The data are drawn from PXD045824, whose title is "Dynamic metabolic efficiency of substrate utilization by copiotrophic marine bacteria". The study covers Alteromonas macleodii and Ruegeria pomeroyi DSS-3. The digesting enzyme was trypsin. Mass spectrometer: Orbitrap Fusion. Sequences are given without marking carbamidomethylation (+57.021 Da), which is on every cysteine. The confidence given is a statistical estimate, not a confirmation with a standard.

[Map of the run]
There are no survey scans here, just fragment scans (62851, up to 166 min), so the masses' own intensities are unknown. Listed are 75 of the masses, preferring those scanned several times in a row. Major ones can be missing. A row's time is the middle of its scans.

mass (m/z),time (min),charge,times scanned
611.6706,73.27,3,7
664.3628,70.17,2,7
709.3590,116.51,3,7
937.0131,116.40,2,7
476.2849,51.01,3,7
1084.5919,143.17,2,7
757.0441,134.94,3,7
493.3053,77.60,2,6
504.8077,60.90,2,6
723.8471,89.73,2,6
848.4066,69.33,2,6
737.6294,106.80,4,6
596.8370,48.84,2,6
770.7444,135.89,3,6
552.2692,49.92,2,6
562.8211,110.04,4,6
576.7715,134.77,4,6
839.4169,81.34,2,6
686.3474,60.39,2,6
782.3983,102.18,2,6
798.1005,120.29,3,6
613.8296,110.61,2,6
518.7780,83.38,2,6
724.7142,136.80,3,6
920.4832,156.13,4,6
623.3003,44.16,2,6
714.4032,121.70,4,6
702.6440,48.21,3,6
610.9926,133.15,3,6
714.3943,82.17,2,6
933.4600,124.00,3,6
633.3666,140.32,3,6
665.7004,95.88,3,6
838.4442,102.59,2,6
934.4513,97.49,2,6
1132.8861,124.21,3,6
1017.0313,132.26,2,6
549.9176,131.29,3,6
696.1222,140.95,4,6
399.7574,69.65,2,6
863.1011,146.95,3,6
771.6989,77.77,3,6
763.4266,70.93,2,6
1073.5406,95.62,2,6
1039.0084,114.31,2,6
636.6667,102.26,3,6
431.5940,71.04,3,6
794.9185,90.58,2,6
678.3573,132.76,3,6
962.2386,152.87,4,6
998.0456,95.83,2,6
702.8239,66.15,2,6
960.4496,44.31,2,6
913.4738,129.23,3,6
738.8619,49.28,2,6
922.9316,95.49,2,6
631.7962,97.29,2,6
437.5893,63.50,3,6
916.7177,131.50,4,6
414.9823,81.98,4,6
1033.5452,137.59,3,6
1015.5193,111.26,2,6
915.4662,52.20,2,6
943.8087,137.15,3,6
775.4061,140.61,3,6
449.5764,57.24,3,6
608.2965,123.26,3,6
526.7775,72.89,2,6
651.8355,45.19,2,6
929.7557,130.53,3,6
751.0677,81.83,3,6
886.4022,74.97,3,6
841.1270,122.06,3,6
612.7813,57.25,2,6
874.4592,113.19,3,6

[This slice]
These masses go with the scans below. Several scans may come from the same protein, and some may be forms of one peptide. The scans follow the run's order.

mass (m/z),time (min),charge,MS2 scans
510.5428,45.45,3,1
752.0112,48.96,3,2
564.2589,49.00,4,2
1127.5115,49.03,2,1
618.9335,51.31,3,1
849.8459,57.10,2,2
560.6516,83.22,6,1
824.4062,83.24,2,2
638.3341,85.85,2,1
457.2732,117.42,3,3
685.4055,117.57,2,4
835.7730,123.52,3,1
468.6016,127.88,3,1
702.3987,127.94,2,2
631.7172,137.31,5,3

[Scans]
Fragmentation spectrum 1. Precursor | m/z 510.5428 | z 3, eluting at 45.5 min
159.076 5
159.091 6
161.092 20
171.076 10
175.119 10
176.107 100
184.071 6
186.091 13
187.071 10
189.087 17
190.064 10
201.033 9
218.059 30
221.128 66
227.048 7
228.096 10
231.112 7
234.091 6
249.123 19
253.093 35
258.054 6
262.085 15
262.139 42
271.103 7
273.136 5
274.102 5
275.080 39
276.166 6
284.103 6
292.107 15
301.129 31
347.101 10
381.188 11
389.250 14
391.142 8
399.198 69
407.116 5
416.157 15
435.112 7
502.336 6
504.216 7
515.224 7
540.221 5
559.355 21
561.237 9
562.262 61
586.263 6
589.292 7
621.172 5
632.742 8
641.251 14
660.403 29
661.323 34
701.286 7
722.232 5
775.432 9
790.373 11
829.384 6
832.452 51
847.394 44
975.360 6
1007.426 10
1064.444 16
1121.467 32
Possible peptides:
* FTCGGCGEVYHDK (confidence 0.99)
Assignments: y2 = 262.139, y3 = 399.198, y4 = 562.262, y6 = 790.373, y7 = 847.394, y8 = 1007.426, y8++ = 504.216, y9 = 1064.444, y10 = 1121.467, y10++ = 561.237, y11++ = 641.251, b2 = 249.123, y3-H2O = 381.188, y7-H2O = 829.384, y11-NH3++ = 632.742, b2-H2O = 231.112, b3-H2O = 391.142, b7-H2O = 722.232, a2 = 221.128, internal GE-CO = 159.076, internal GE = 187.071, internal CG-CO = 190.064, internal CG = 218.059, internal TC-CO = 234.091, internal HD = 253.093, internal TC = 262.085, internal YH-CO = 273.136, internal CGG = 275.080, internal YH = 301.129, internal CGE = 347.101, internal YHD = 416.157, internal CGGC = 435.112, internal VYHD = 515.224
Likely also present: STGDTGIITR [z=2] - y1 = 175.119, b2 = 189.087, y2 = 276.166, y3 = 389.250, y4 = 502.336, y5 = 559.355, y6 = 660.403, y7 = 775.432, y8 = 832.452

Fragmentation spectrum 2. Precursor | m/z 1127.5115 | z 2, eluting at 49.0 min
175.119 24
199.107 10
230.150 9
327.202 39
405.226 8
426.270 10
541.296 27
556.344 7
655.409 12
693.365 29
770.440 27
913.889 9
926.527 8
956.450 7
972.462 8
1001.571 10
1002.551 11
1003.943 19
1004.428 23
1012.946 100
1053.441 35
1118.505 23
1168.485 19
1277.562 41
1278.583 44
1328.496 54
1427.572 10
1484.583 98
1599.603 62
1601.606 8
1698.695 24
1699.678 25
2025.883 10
Possible peptides:
* TKPTKVDGVCDNCGSTEMVR (confidence 0.99)
Assignments: y1 = 175.119, y3 = 405.226, y9 = 1053.441, y10 = 1168.485, y11 = 1328.496, y12 = 1427.572, y13 = 1484.583, y14 = 1599.603, y15 = 1698.695, y16++ = 913.889, y18++ = 1012.946, b2 = 230.150, b3 = 327.202, b5 = 556.344, b6 = 655.409, b7 = 770.440, b9 = 926.527, y18-H2O++ = 1003.943, y18-NH3++ = 1004.428, parent-H2O++ = 1118.505, internal PT = 199.107, internal PTKV = 426.270, internal PTKVD = 541.296

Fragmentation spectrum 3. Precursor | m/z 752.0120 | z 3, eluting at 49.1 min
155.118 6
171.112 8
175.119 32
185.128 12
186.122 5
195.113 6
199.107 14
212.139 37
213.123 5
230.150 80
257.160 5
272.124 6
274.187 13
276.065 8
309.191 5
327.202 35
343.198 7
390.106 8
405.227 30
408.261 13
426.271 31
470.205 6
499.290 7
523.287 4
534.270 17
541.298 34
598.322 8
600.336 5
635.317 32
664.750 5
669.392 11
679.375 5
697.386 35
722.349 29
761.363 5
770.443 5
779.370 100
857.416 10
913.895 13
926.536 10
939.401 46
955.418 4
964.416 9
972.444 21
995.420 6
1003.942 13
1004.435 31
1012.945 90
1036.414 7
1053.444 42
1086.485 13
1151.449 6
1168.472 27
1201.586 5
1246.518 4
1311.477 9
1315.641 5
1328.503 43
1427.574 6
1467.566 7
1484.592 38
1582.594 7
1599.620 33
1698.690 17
Same neutral mass as scan 2, at another charge and at about the same time. Recurring here: that scan's y10, y11, y12, y13, y14, y15, y16++ and y18++.
Possible peptides:
* TKPTKVDGVCDNCGSTEMVR (confidence 0.99)
Assignments: y1 = 175.119, y2 = 274.187, y3 = 405.227, y4 = 534.270, y5 = 635.317, y6 = 722.349, y7 = 779.370, y8 = 939.401, y8++ = 470.205, y9 = 1053.444, y10 = 1168.472, y11 = 1328.503, y11++ = 664.750, y12 = 1427.574, y13 = 1484.592, y14 = 1599.620, y15 = 1698.690, y16++ = 913.895, y17++ = 964.416, y18++ = 1012.945, b2 = 230.150, b3 = 327.202, b7 = 770.443, b9 = 926.536, b11 = 1201.586, b12 = 1315.641, y2-NH3 = 257.160, y7-H2O = 761.363, y9-NH3 = 1036.414, y10-NH3 = 1151.449, y11-NH3 = 1311.477, y13-NH3 = 1467.566, y14-NH3 = 1582.594, y17-H2O++ = 955.418, y18-H2O++ = 1003.942, y18-NH3++ = 1004.435, b2-H2O = 212.139, b2-NH3 = 213.123, b3-H2O = 309.191, internal PT-CO = 171.112, internal PT = 199.107, internal VDG = 272.124, internal CD = 276.065, internal KVD = 343.198, internal CDN = 390.106, internal PTKV = 426.271, internal PTKVD = 541.298, internal PTKVDG = 598.322

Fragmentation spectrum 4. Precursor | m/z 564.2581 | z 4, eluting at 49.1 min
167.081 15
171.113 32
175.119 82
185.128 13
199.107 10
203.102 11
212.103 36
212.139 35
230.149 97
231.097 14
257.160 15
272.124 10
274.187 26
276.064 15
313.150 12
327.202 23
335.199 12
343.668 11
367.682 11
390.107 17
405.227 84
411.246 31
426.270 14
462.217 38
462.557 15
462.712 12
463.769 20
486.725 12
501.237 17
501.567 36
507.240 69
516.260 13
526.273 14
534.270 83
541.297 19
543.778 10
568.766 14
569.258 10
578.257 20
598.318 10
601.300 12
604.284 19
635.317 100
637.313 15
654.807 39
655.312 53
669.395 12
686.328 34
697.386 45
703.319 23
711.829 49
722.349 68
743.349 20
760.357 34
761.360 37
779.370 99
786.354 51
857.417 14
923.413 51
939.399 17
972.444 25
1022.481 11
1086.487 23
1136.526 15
Same neutral mass as scan 2, in a different charge state and at about the same time. The peaks in common include scan 2's b2, b3, y1 and y3.
Possible peptides:
* TKPTKVDGVCDNCGSTEMVR (confidence 0.90)
Assignments: y1 = 175.119, y2 = 274.187, y3 = 405.227, y4 = 534.270, y5 = 635.317, y6 = 722.349, y7 = 779.370, y8 = 939.399, b2 = 230.149, b3 = 327.202, b9++ = 463.769, b10++ = 543.778, b11++ = 601.300, y2-NH3 = 257.160, y4-H2O = 516.260, y7-H2O = 761.360, b2-H2O = 212.139, internal PT = 199.107, internal TE-CO = 203.102, internal TE = 231.097, internal VDG = 272.124, internal CD = 276.064, internal CDN = 390.107, internal PTKV = 426.270, internal PTKVD = 541.297, internal PTKVDG = 598.318
Likely also present: VAPNTANVHMEDVHR [z=3] - b2 = 171.113, y3 = 411.246, y4 = 526.273, y5 = 655.312, y6 = 786.354, y7 = 923.413, y8 = 1022.481, y9 = 1136.526

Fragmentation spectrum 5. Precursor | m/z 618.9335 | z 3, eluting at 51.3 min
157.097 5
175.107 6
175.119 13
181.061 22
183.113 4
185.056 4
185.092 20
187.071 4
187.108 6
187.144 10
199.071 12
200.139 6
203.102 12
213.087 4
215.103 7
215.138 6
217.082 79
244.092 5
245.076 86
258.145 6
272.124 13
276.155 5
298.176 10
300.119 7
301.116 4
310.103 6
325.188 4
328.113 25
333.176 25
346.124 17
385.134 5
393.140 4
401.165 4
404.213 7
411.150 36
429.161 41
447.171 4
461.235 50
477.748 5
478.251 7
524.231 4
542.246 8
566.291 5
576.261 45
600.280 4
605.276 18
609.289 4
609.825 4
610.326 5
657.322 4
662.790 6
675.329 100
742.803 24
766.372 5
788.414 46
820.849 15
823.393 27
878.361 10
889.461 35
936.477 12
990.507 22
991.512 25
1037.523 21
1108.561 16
Possible peptides:
* VDGVCDNCGSTEMVRR (confidence 0.90)
Assignments: y1 = 175.119, y10++ = 605.276, y11++ = 662.790, y12++ = 742.803, y14++ = 820.849, y15++ = 878.361, b2 = 215.103, b3 = 272.124, a2 = 187.108
Likely also present: DETTIVDGAGEK [z=2] - b2 = 245.076, y2 = 276.155, y3 = 333.176, b3 = 346.124, y4 = 404.213, b4 = 447.171, y5 = 461.235, y6 = 576.261, y7 = 675.329, y8 = 788.414, y9 = 889.461, y10 = 990.507

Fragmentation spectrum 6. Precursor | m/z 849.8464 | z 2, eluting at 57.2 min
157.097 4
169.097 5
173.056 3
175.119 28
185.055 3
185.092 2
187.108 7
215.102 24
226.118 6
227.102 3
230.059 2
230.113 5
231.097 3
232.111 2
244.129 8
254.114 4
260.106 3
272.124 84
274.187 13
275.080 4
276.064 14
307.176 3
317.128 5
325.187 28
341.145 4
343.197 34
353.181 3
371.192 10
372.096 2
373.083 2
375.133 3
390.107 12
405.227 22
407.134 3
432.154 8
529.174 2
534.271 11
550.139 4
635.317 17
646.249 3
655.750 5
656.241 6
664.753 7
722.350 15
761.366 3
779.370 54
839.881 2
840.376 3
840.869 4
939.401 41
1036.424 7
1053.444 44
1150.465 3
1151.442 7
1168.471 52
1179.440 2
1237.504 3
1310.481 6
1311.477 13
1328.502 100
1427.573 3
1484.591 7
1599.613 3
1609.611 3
Compared with scan 5, this peptide measures about 156.10 Da lighter. The peaks in common include that scan's b2, b3 and y1. Moved by the same mass, divided by the ion's charge: that scan's y12++ to 664.753 (y11++ here).
Possible peptides:
* VDGVCDNCGSTEMVR (confidence 0.99)
Assignments: y1 = 175.119, y2 = 274.187, y3 = 405.227, y4 = 534.271, y5 = 635.317, y6 = 722.350, y7 = 779.370, y8 = 939.401, y9 = 1053.444, y10 = 1168.471, y11 = 1328.502, y11++ = 664.753, y12 = 1427.573, y13 = 1484.591, y14 = 1599.613, b2 = 215.102, b3 = 272.124, b4 = 371.192, b6 = 646.249, y7-H2O = 761.366, y9-NH3 = 1036.424, y10-H2O = 1150.465, y10-NH3 = 1151.442, y11-H2O = 1310.481, y11-NH3 = 1311.477, y11-H2O++ = 655.750, y11-NH3++ = 656.241, b3-H2O = 254.114, b4-H2O = 353.181, a2 = 187.108, a3 = 244.129, a4 = 343.197, internal GV = 157.097, internal DG = 173.056, internal TE = 231.097, internal VC-CO = 232.111, internal VC = 260.106, internal NC = 275.080, internal CD = 276.064, internal GVC = 317.128, internal VCD = 375.133, internal CDN = 390.107, internal DGVC = 432.154, internal CDNC = 550.139

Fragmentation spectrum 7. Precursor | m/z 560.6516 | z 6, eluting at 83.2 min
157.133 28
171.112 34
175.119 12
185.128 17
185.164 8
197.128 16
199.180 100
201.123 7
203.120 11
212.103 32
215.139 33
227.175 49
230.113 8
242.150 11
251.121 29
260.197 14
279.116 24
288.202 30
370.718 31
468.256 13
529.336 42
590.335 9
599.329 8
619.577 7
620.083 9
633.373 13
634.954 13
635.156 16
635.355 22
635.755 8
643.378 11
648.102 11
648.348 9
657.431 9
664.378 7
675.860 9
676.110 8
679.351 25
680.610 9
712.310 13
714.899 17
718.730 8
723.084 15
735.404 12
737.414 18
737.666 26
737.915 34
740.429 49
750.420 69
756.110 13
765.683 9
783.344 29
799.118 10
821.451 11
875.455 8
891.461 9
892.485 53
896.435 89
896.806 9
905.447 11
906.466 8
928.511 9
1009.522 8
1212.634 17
Possible peptides: no confident match

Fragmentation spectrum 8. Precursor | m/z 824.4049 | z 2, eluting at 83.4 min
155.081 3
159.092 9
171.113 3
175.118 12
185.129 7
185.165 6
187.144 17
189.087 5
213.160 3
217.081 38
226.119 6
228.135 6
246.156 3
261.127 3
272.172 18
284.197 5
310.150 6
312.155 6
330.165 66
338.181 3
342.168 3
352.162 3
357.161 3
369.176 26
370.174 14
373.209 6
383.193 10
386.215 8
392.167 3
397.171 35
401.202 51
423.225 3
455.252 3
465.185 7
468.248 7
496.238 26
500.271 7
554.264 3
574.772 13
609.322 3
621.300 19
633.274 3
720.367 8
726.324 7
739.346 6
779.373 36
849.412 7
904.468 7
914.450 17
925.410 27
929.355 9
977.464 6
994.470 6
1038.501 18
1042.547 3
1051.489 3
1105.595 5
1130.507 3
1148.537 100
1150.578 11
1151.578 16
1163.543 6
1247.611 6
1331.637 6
Possible peptides:
* SELAVPGSQPQMFEK (confidence 0.99)
Assignments: y3 = 423.225, y4 = 554.264, y6 = 779.373, y8 = 994.470, y9 = 1051.489, y10 = 1148.537, y10++ = 574.772, y11 = 1247.611, b2 = 217.081, b3 = 330.165, b4 = 401.202, b5 = 500.271, b3-H2O = 312.155, b4-H2O = 383.193, a2 = 189.087, a4 = 373.209, internal PG = 155.081, internal AV = 171.113, internal LA = 185.129, internal QP = 226.119, internal LAV = 284.197, internal PQM = 357.161, internal PGSQ = 370.174
Likely also present: TIPCGEHYGQPAWQEVPGEYR [z=3] - y1 = 175.118, y2 = 338.181, y5 = 621.300, y6 = 720.367, y7 = 849.412, y8 = 977.464, y9 = 1163.543, y11 = 1331.637

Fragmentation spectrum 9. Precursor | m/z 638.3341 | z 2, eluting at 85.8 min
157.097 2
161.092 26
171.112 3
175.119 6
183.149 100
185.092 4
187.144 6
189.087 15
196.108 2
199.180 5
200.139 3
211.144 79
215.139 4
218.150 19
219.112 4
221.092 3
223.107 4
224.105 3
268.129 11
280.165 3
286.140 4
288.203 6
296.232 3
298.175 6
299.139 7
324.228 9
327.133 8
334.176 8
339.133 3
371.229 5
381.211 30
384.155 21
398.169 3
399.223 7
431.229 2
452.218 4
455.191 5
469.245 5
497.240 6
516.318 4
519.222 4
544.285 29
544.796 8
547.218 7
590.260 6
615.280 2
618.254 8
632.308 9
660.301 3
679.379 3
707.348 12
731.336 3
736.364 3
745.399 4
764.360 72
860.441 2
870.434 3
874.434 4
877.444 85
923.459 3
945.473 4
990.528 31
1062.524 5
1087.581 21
Possible peptides:
* TSPLIGYYYAK (confidence 0.99)
Assignments: y2 = 218.150, y3 = 381.211, y6 = 764.360, y7 = 877.444, y8 = 990.528, y9 = 1087.581, b2 = 189.087, b3 = 286.140, b4 = 399.223, y2-H2O = 200.139, b3-H2O = 268.129, a2 = 161.092, a4 = 371.229, internal SP-CO = 157.097, internal IG = 171.112, internal PL-CO = 183.149, internal SP = 185.092, internal PL = 211.144, internal GY = 221.092, internal SPL-H2O = 280.165, internal SPL = 298.175, internal YY-CO = 299.139, internal PLI = 324.228, internal YY = 327.133, internal IGY = 334.176, internal GYY = 384.155, internal YYA = 398.169, internal IGYY = 497.240, internal GYYY = 547.218
Likely also present: AFLAELAANNSR [z=2] - y1 = 175.119, b2 = 219.112, y6 = 632.308, y7 = 745.399, y8 = 874.434, y9 = 945.473

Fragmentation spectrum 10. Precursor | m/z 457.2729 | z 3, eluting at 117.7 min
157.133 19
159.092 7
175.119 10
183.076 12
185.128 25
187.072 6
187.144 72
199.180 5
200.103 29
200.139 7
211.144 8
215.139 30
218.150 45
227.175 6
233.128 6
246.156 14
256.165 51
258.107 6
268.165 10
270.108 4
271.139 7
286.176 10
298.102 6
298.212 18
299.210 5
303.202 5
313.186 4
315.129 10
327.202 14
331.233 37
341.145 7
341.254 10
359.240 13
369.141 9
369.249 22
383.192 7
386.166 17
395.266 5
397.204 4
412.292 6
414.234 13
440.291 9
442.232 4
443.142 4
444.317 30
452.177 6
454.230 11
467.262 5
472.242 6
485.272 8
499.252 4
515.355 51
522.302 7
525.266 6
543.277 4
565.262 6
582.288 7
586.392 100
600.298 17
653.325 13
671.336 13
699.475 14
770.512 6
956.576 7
Possible peptides:
* TLAQADALAALLAK (confidence 0.99)
Assignments: y2 = 218.150, y3 = 331.233, y4 = 444.317, y5 = 515.355, y6 = 586.392, y7 = 699.475, y8 = 770.512, y10 = 956.576, b2 = 215.139, b3 = 286.176, b4 = 414.234, b5 = 485.272, b6 = 600.298, b7 = 671.336, y2-H2O = 200.139, b3-H2O = 268.165, b4-NH3 = 397.204, b5-H2O = 467.262, b6-H2O = 582.288, b7-H2O = 653.325, a2 = 187.144, internal LA-CO = 157.133, internal LA = 185.128, internal AD = 187.072, internal LL-CO = 199.180, internal AQ = 200.103, internal LL = 227.175, internal ALA = 256.165, internal ADA = 258.107, internal AQA = 271.139, internal ALL = 298.212, internal LAQ = 313.186, internal QAD = 315.129, internal ALAA = 327.202, internal LAAL = 369.249, internal AQAD = 386.166

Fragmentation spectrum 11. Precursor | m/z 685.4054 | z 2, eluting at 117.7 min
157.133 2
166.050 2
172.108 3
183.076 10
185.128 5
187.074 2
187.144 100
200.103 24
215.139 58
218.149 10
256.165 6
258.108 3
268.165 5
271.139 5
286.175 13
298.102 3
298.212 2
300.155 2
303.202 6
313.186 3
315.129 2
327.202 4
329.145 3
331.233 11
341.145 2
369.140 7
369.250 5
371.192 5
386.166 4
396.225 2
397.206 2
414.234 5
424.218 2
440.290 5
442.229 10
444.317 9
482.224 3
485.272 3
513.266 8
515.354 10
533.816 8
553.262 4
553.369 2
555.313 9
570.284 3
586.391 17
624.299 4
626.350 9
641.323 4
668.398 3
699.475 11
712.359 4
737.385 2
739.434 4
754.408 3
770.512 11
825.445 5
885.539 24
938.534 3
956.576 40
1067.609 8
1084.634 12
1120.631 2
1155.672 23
Same neutral mass as scan 10, in a different charge state and at about the same time. Recurring here: that scan's y2, y3, y4, y5, y6, y7, y8 and y10.
Possible peptides:
* TLAQADALAALLAK (confidence 0.99)
Assignments: y2 = 218.149, y3 = 331.233, y4 = 444.317, y5 = 515.354, y6 = 586.391, y7 = 699.475, y8 = 770.512, y9 = 885.539, y10 = 956.576, y11 = 1084.634, y12 = 1155.672, b2 = 215.139, b3 = 286.175, b4 = 414.234, b5 = 485.272, y11-NH3 = 1067.609, y11-H2O++ = 533.816, b3-H2O = 268.165, b4-H2O = 396.225, b4-NH3 = 397.206, a2 = 187.144, internal LA-CO = 157.133, internal AQ-CO = 172.108, internal LA = 185.128, internal AQ = 200.103, internal ALA = 256.165, internal ADA = 258.108, internal AQA = 271.139, internal ALL = 298.212, internal DAL = 300.155, internal LAQ = 313.186, internal QAD = 315.129, internal ALAA = 327.202, internal LAAL = 369.250, internal ADAL = 371.192, internal AQAD = 386.166

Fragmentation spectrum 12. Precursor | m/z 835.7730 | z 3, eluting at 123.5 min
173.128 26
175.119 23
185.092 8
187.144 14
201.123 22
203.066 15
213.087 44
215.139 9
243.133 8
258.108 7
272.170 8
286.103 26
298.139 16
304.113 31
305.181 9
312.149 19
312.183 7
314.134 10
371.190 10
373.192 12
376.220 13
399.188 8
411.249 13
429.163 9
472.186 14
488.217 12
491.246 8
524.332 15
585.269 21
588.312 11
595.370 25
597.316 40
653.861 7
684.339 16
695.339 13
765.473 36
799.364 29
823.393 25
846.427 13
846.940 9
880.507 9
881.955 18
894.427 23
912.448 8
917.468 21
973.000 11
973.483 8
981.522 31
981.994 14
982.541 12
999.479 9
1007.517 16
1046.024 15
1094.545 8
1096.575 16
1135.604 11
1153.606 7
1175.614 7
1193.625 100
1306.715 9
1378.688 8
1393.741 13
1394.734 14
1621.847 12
Possible peptides:
* VTPDVCLVDLSLPDTDGLALVHR (confidence 0.99)
Assignments: y1 = 175.119, y2 = 312.183, y3 = 411.249, y4 = 524.332, y5 = 595.370, y7 = 765.473, y8 = 880.507, y10 = 1096.575, y11 = 1193.625, y11++ = 597.316, y12 = 1306.715, y12++ = 653.861, y13 = 1393.741, y15 = 1621.847, b2 = 201.123, b9 = 999.479, y11-H2O = 1175.614, y11-H2O++ = 588.312, b10-H2O = 1094.545, a2 = 173.128, internal TPD = 314.134, internal VCL = 373.192, internal PDTD = 429.163, internal PDVC = 472.186, internal DVCL = 488.217, internal PDVCL = 585.269, internal PDVCLV = 684.339, y13 isotope = 1394.734
Likely also present: SDTLEQAAAELNEKLAGAGFDASAK [z=3] - b2 = 203.066, b3 = 304.113, y3 = 305.181, y4 = 376.220, y5 = 491.246, y7 = 695.339, y9 = 823.393, y10 = 894.427, y11 = 1007.517, y12 = 1135.604, y14 = 1378.688

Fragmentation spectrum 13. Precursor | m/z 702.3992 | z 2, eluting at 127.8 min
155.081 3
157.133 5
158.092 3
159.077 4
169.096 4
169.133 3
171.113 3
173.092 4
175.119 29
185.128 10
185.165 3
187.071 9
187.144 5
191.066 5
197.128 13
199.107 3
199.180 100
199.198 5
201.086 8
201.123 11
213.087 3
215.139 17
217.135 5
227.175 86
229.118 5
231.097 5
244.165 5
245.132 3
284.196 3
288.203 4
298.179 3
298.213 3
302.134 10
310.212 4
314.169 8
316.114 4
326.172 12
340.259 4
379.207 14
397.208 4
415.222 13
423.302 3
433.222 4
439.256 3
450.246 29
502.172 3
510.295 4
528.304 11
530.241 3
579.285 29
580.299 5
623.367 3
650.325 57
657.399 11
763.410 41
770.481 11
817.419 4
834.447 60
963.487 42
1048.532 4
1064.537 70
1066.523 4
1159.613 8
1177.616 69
Possible peptides:
* LILTEALAEAGFR (confidence 0.99)
Assignments: y1 = 175.119, y3 = 379.207, y4 = 450.246, y5 = 579.285, y6 = 650.325, y7 = 763.410, y8 = 834.447, y9 = 963.487, y10 = 1064.537, y11 = 1177.616, b2 = 227.175, b3 = 340.259, y1-NH3 = 158.092, y4-NH3 = 433.222, y8-NH3 = 817.419, y11-H2O = 1159.613, a2 = 199.180, internal AL-CO = 157.133, internal EA-CO = 173.092, internal AL = 185.128, internal LT-CO = 187.144, internal LT-H2O = 197.128, internal EA = 201.086, internal TE-H2O = 213.087, internal LT = 215.139, internal TE = 231.097, internal TEA = 302.134, internal EAL = 314.169

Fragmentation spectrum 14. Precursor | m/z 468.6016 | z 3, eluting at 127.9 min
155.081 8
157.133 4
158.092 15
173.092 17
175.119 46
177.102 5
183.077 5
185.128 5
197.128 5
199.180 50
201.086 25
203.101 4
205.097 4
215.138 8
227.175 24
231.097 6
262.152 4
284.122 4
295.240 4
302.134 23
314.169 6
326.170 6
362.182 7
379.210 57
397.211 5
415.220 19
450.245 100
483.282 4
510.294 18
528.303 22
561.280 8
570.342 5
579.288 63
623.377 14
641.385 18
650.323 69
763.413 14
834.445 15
Same neutral mass as scan 13, in a different charge state and at about the same time. Shared peaks include scan 13's b2, y1, y3, y4, y5, y6, y7 and y8.
Possible peptides:
* LILTEALAEAGFR (confidence 0.99)
Assignments: y1 = 175.119, y3 = 379.210, y4 = 450.245, y5 = 579.288, y6 = 650.323, y7 = 763.413, y8 = 834.445, b2 = 227.175, b6 = 641.385, y1-NH3 = 158.092, y3-NH3 = 362.182, y5-H2O = 561.280, b6-H2O = 623.377, a2 = 199.180, internal AL-CO = 157.133, internal EA-CO = 173.092, internal GF-CO = 177.102, internal EA-H2O = 183.077, internal AL = 185.128, internal LT-H2O = 197.128, internal EA = 201.086, internal TE-CO = 203.101, internal GF = 205.097, internal LT = 215.138, internal TE = 231.097, internal TEA-H2O = 284.122, internal TEA = 302.134, internal EAL = 314.169, internal LTEA = 415.220

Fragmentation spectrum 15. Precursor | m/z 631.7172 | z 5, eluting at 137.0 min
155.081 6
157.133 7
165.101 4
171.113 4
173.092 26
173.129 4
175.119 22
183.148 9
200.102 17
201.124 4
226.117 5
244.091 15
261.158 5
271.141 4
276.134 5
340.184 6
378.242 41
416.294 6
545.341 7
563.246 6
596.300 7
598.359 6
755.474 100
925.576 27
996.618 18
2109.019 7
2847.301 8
Possible peptides: no confident match

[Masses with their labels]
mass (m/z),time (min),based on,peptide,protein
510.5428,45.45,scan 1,FTCGGCGEVYHDK,adk-1
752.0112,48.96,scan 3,TKPTKVDGVCDNCGSTEMVR,adk-1
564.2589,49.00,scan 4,TKPTKVDGVCDNCGSTEMVR,adk-1
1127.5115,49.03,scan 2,TKPTKVDGVCDNCGSTEMVR,adk-1
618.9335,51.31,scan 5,VDGVCDNCGSTEMVRR,adk-1
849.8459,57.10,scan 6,VDGVCDNCGSTEMVR,adk-1
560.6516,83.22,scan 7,unassigned,-
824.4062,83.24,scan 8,SELAVPGSQPQMFEK,"Citrate lyase, putative (Q5LT49)"
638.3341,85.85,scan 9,TSPLIGYYYAK,adk-1
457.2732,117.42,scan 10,TLAQADALAALLAK,adk-1
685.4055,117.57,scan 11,TLAQADALAALLAK,adk-1
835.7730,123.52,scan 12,VTPDVCLVDLSLPDTDGLALVHR,DNA-binding response regulator (Q5LNB4)
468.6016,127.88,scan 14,LILTEALAEAGFR,DNA-binding response regulator (Q5LNB4)
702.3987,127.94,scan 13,LILTEALAEAGFR,DNA-binding response regulator (Q5LNB4)
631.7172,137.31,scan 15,unassigned,-

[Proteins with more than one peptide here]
- Scans 1, 2, 3, 4, 5, 6, 9, 10 and 11: 6 peptides of Adenylate kinase (adk-1, Q5LW36). These scans cover residues 88-101, 127-160 and 179-189 of its 213 residues.
- Scans 12, 13 and 14: 2 peptides of DNA-binding response regulator (SPO3298, Q5LNB4). These scans cover residues 17-29 and 46-68 of its 235 residues.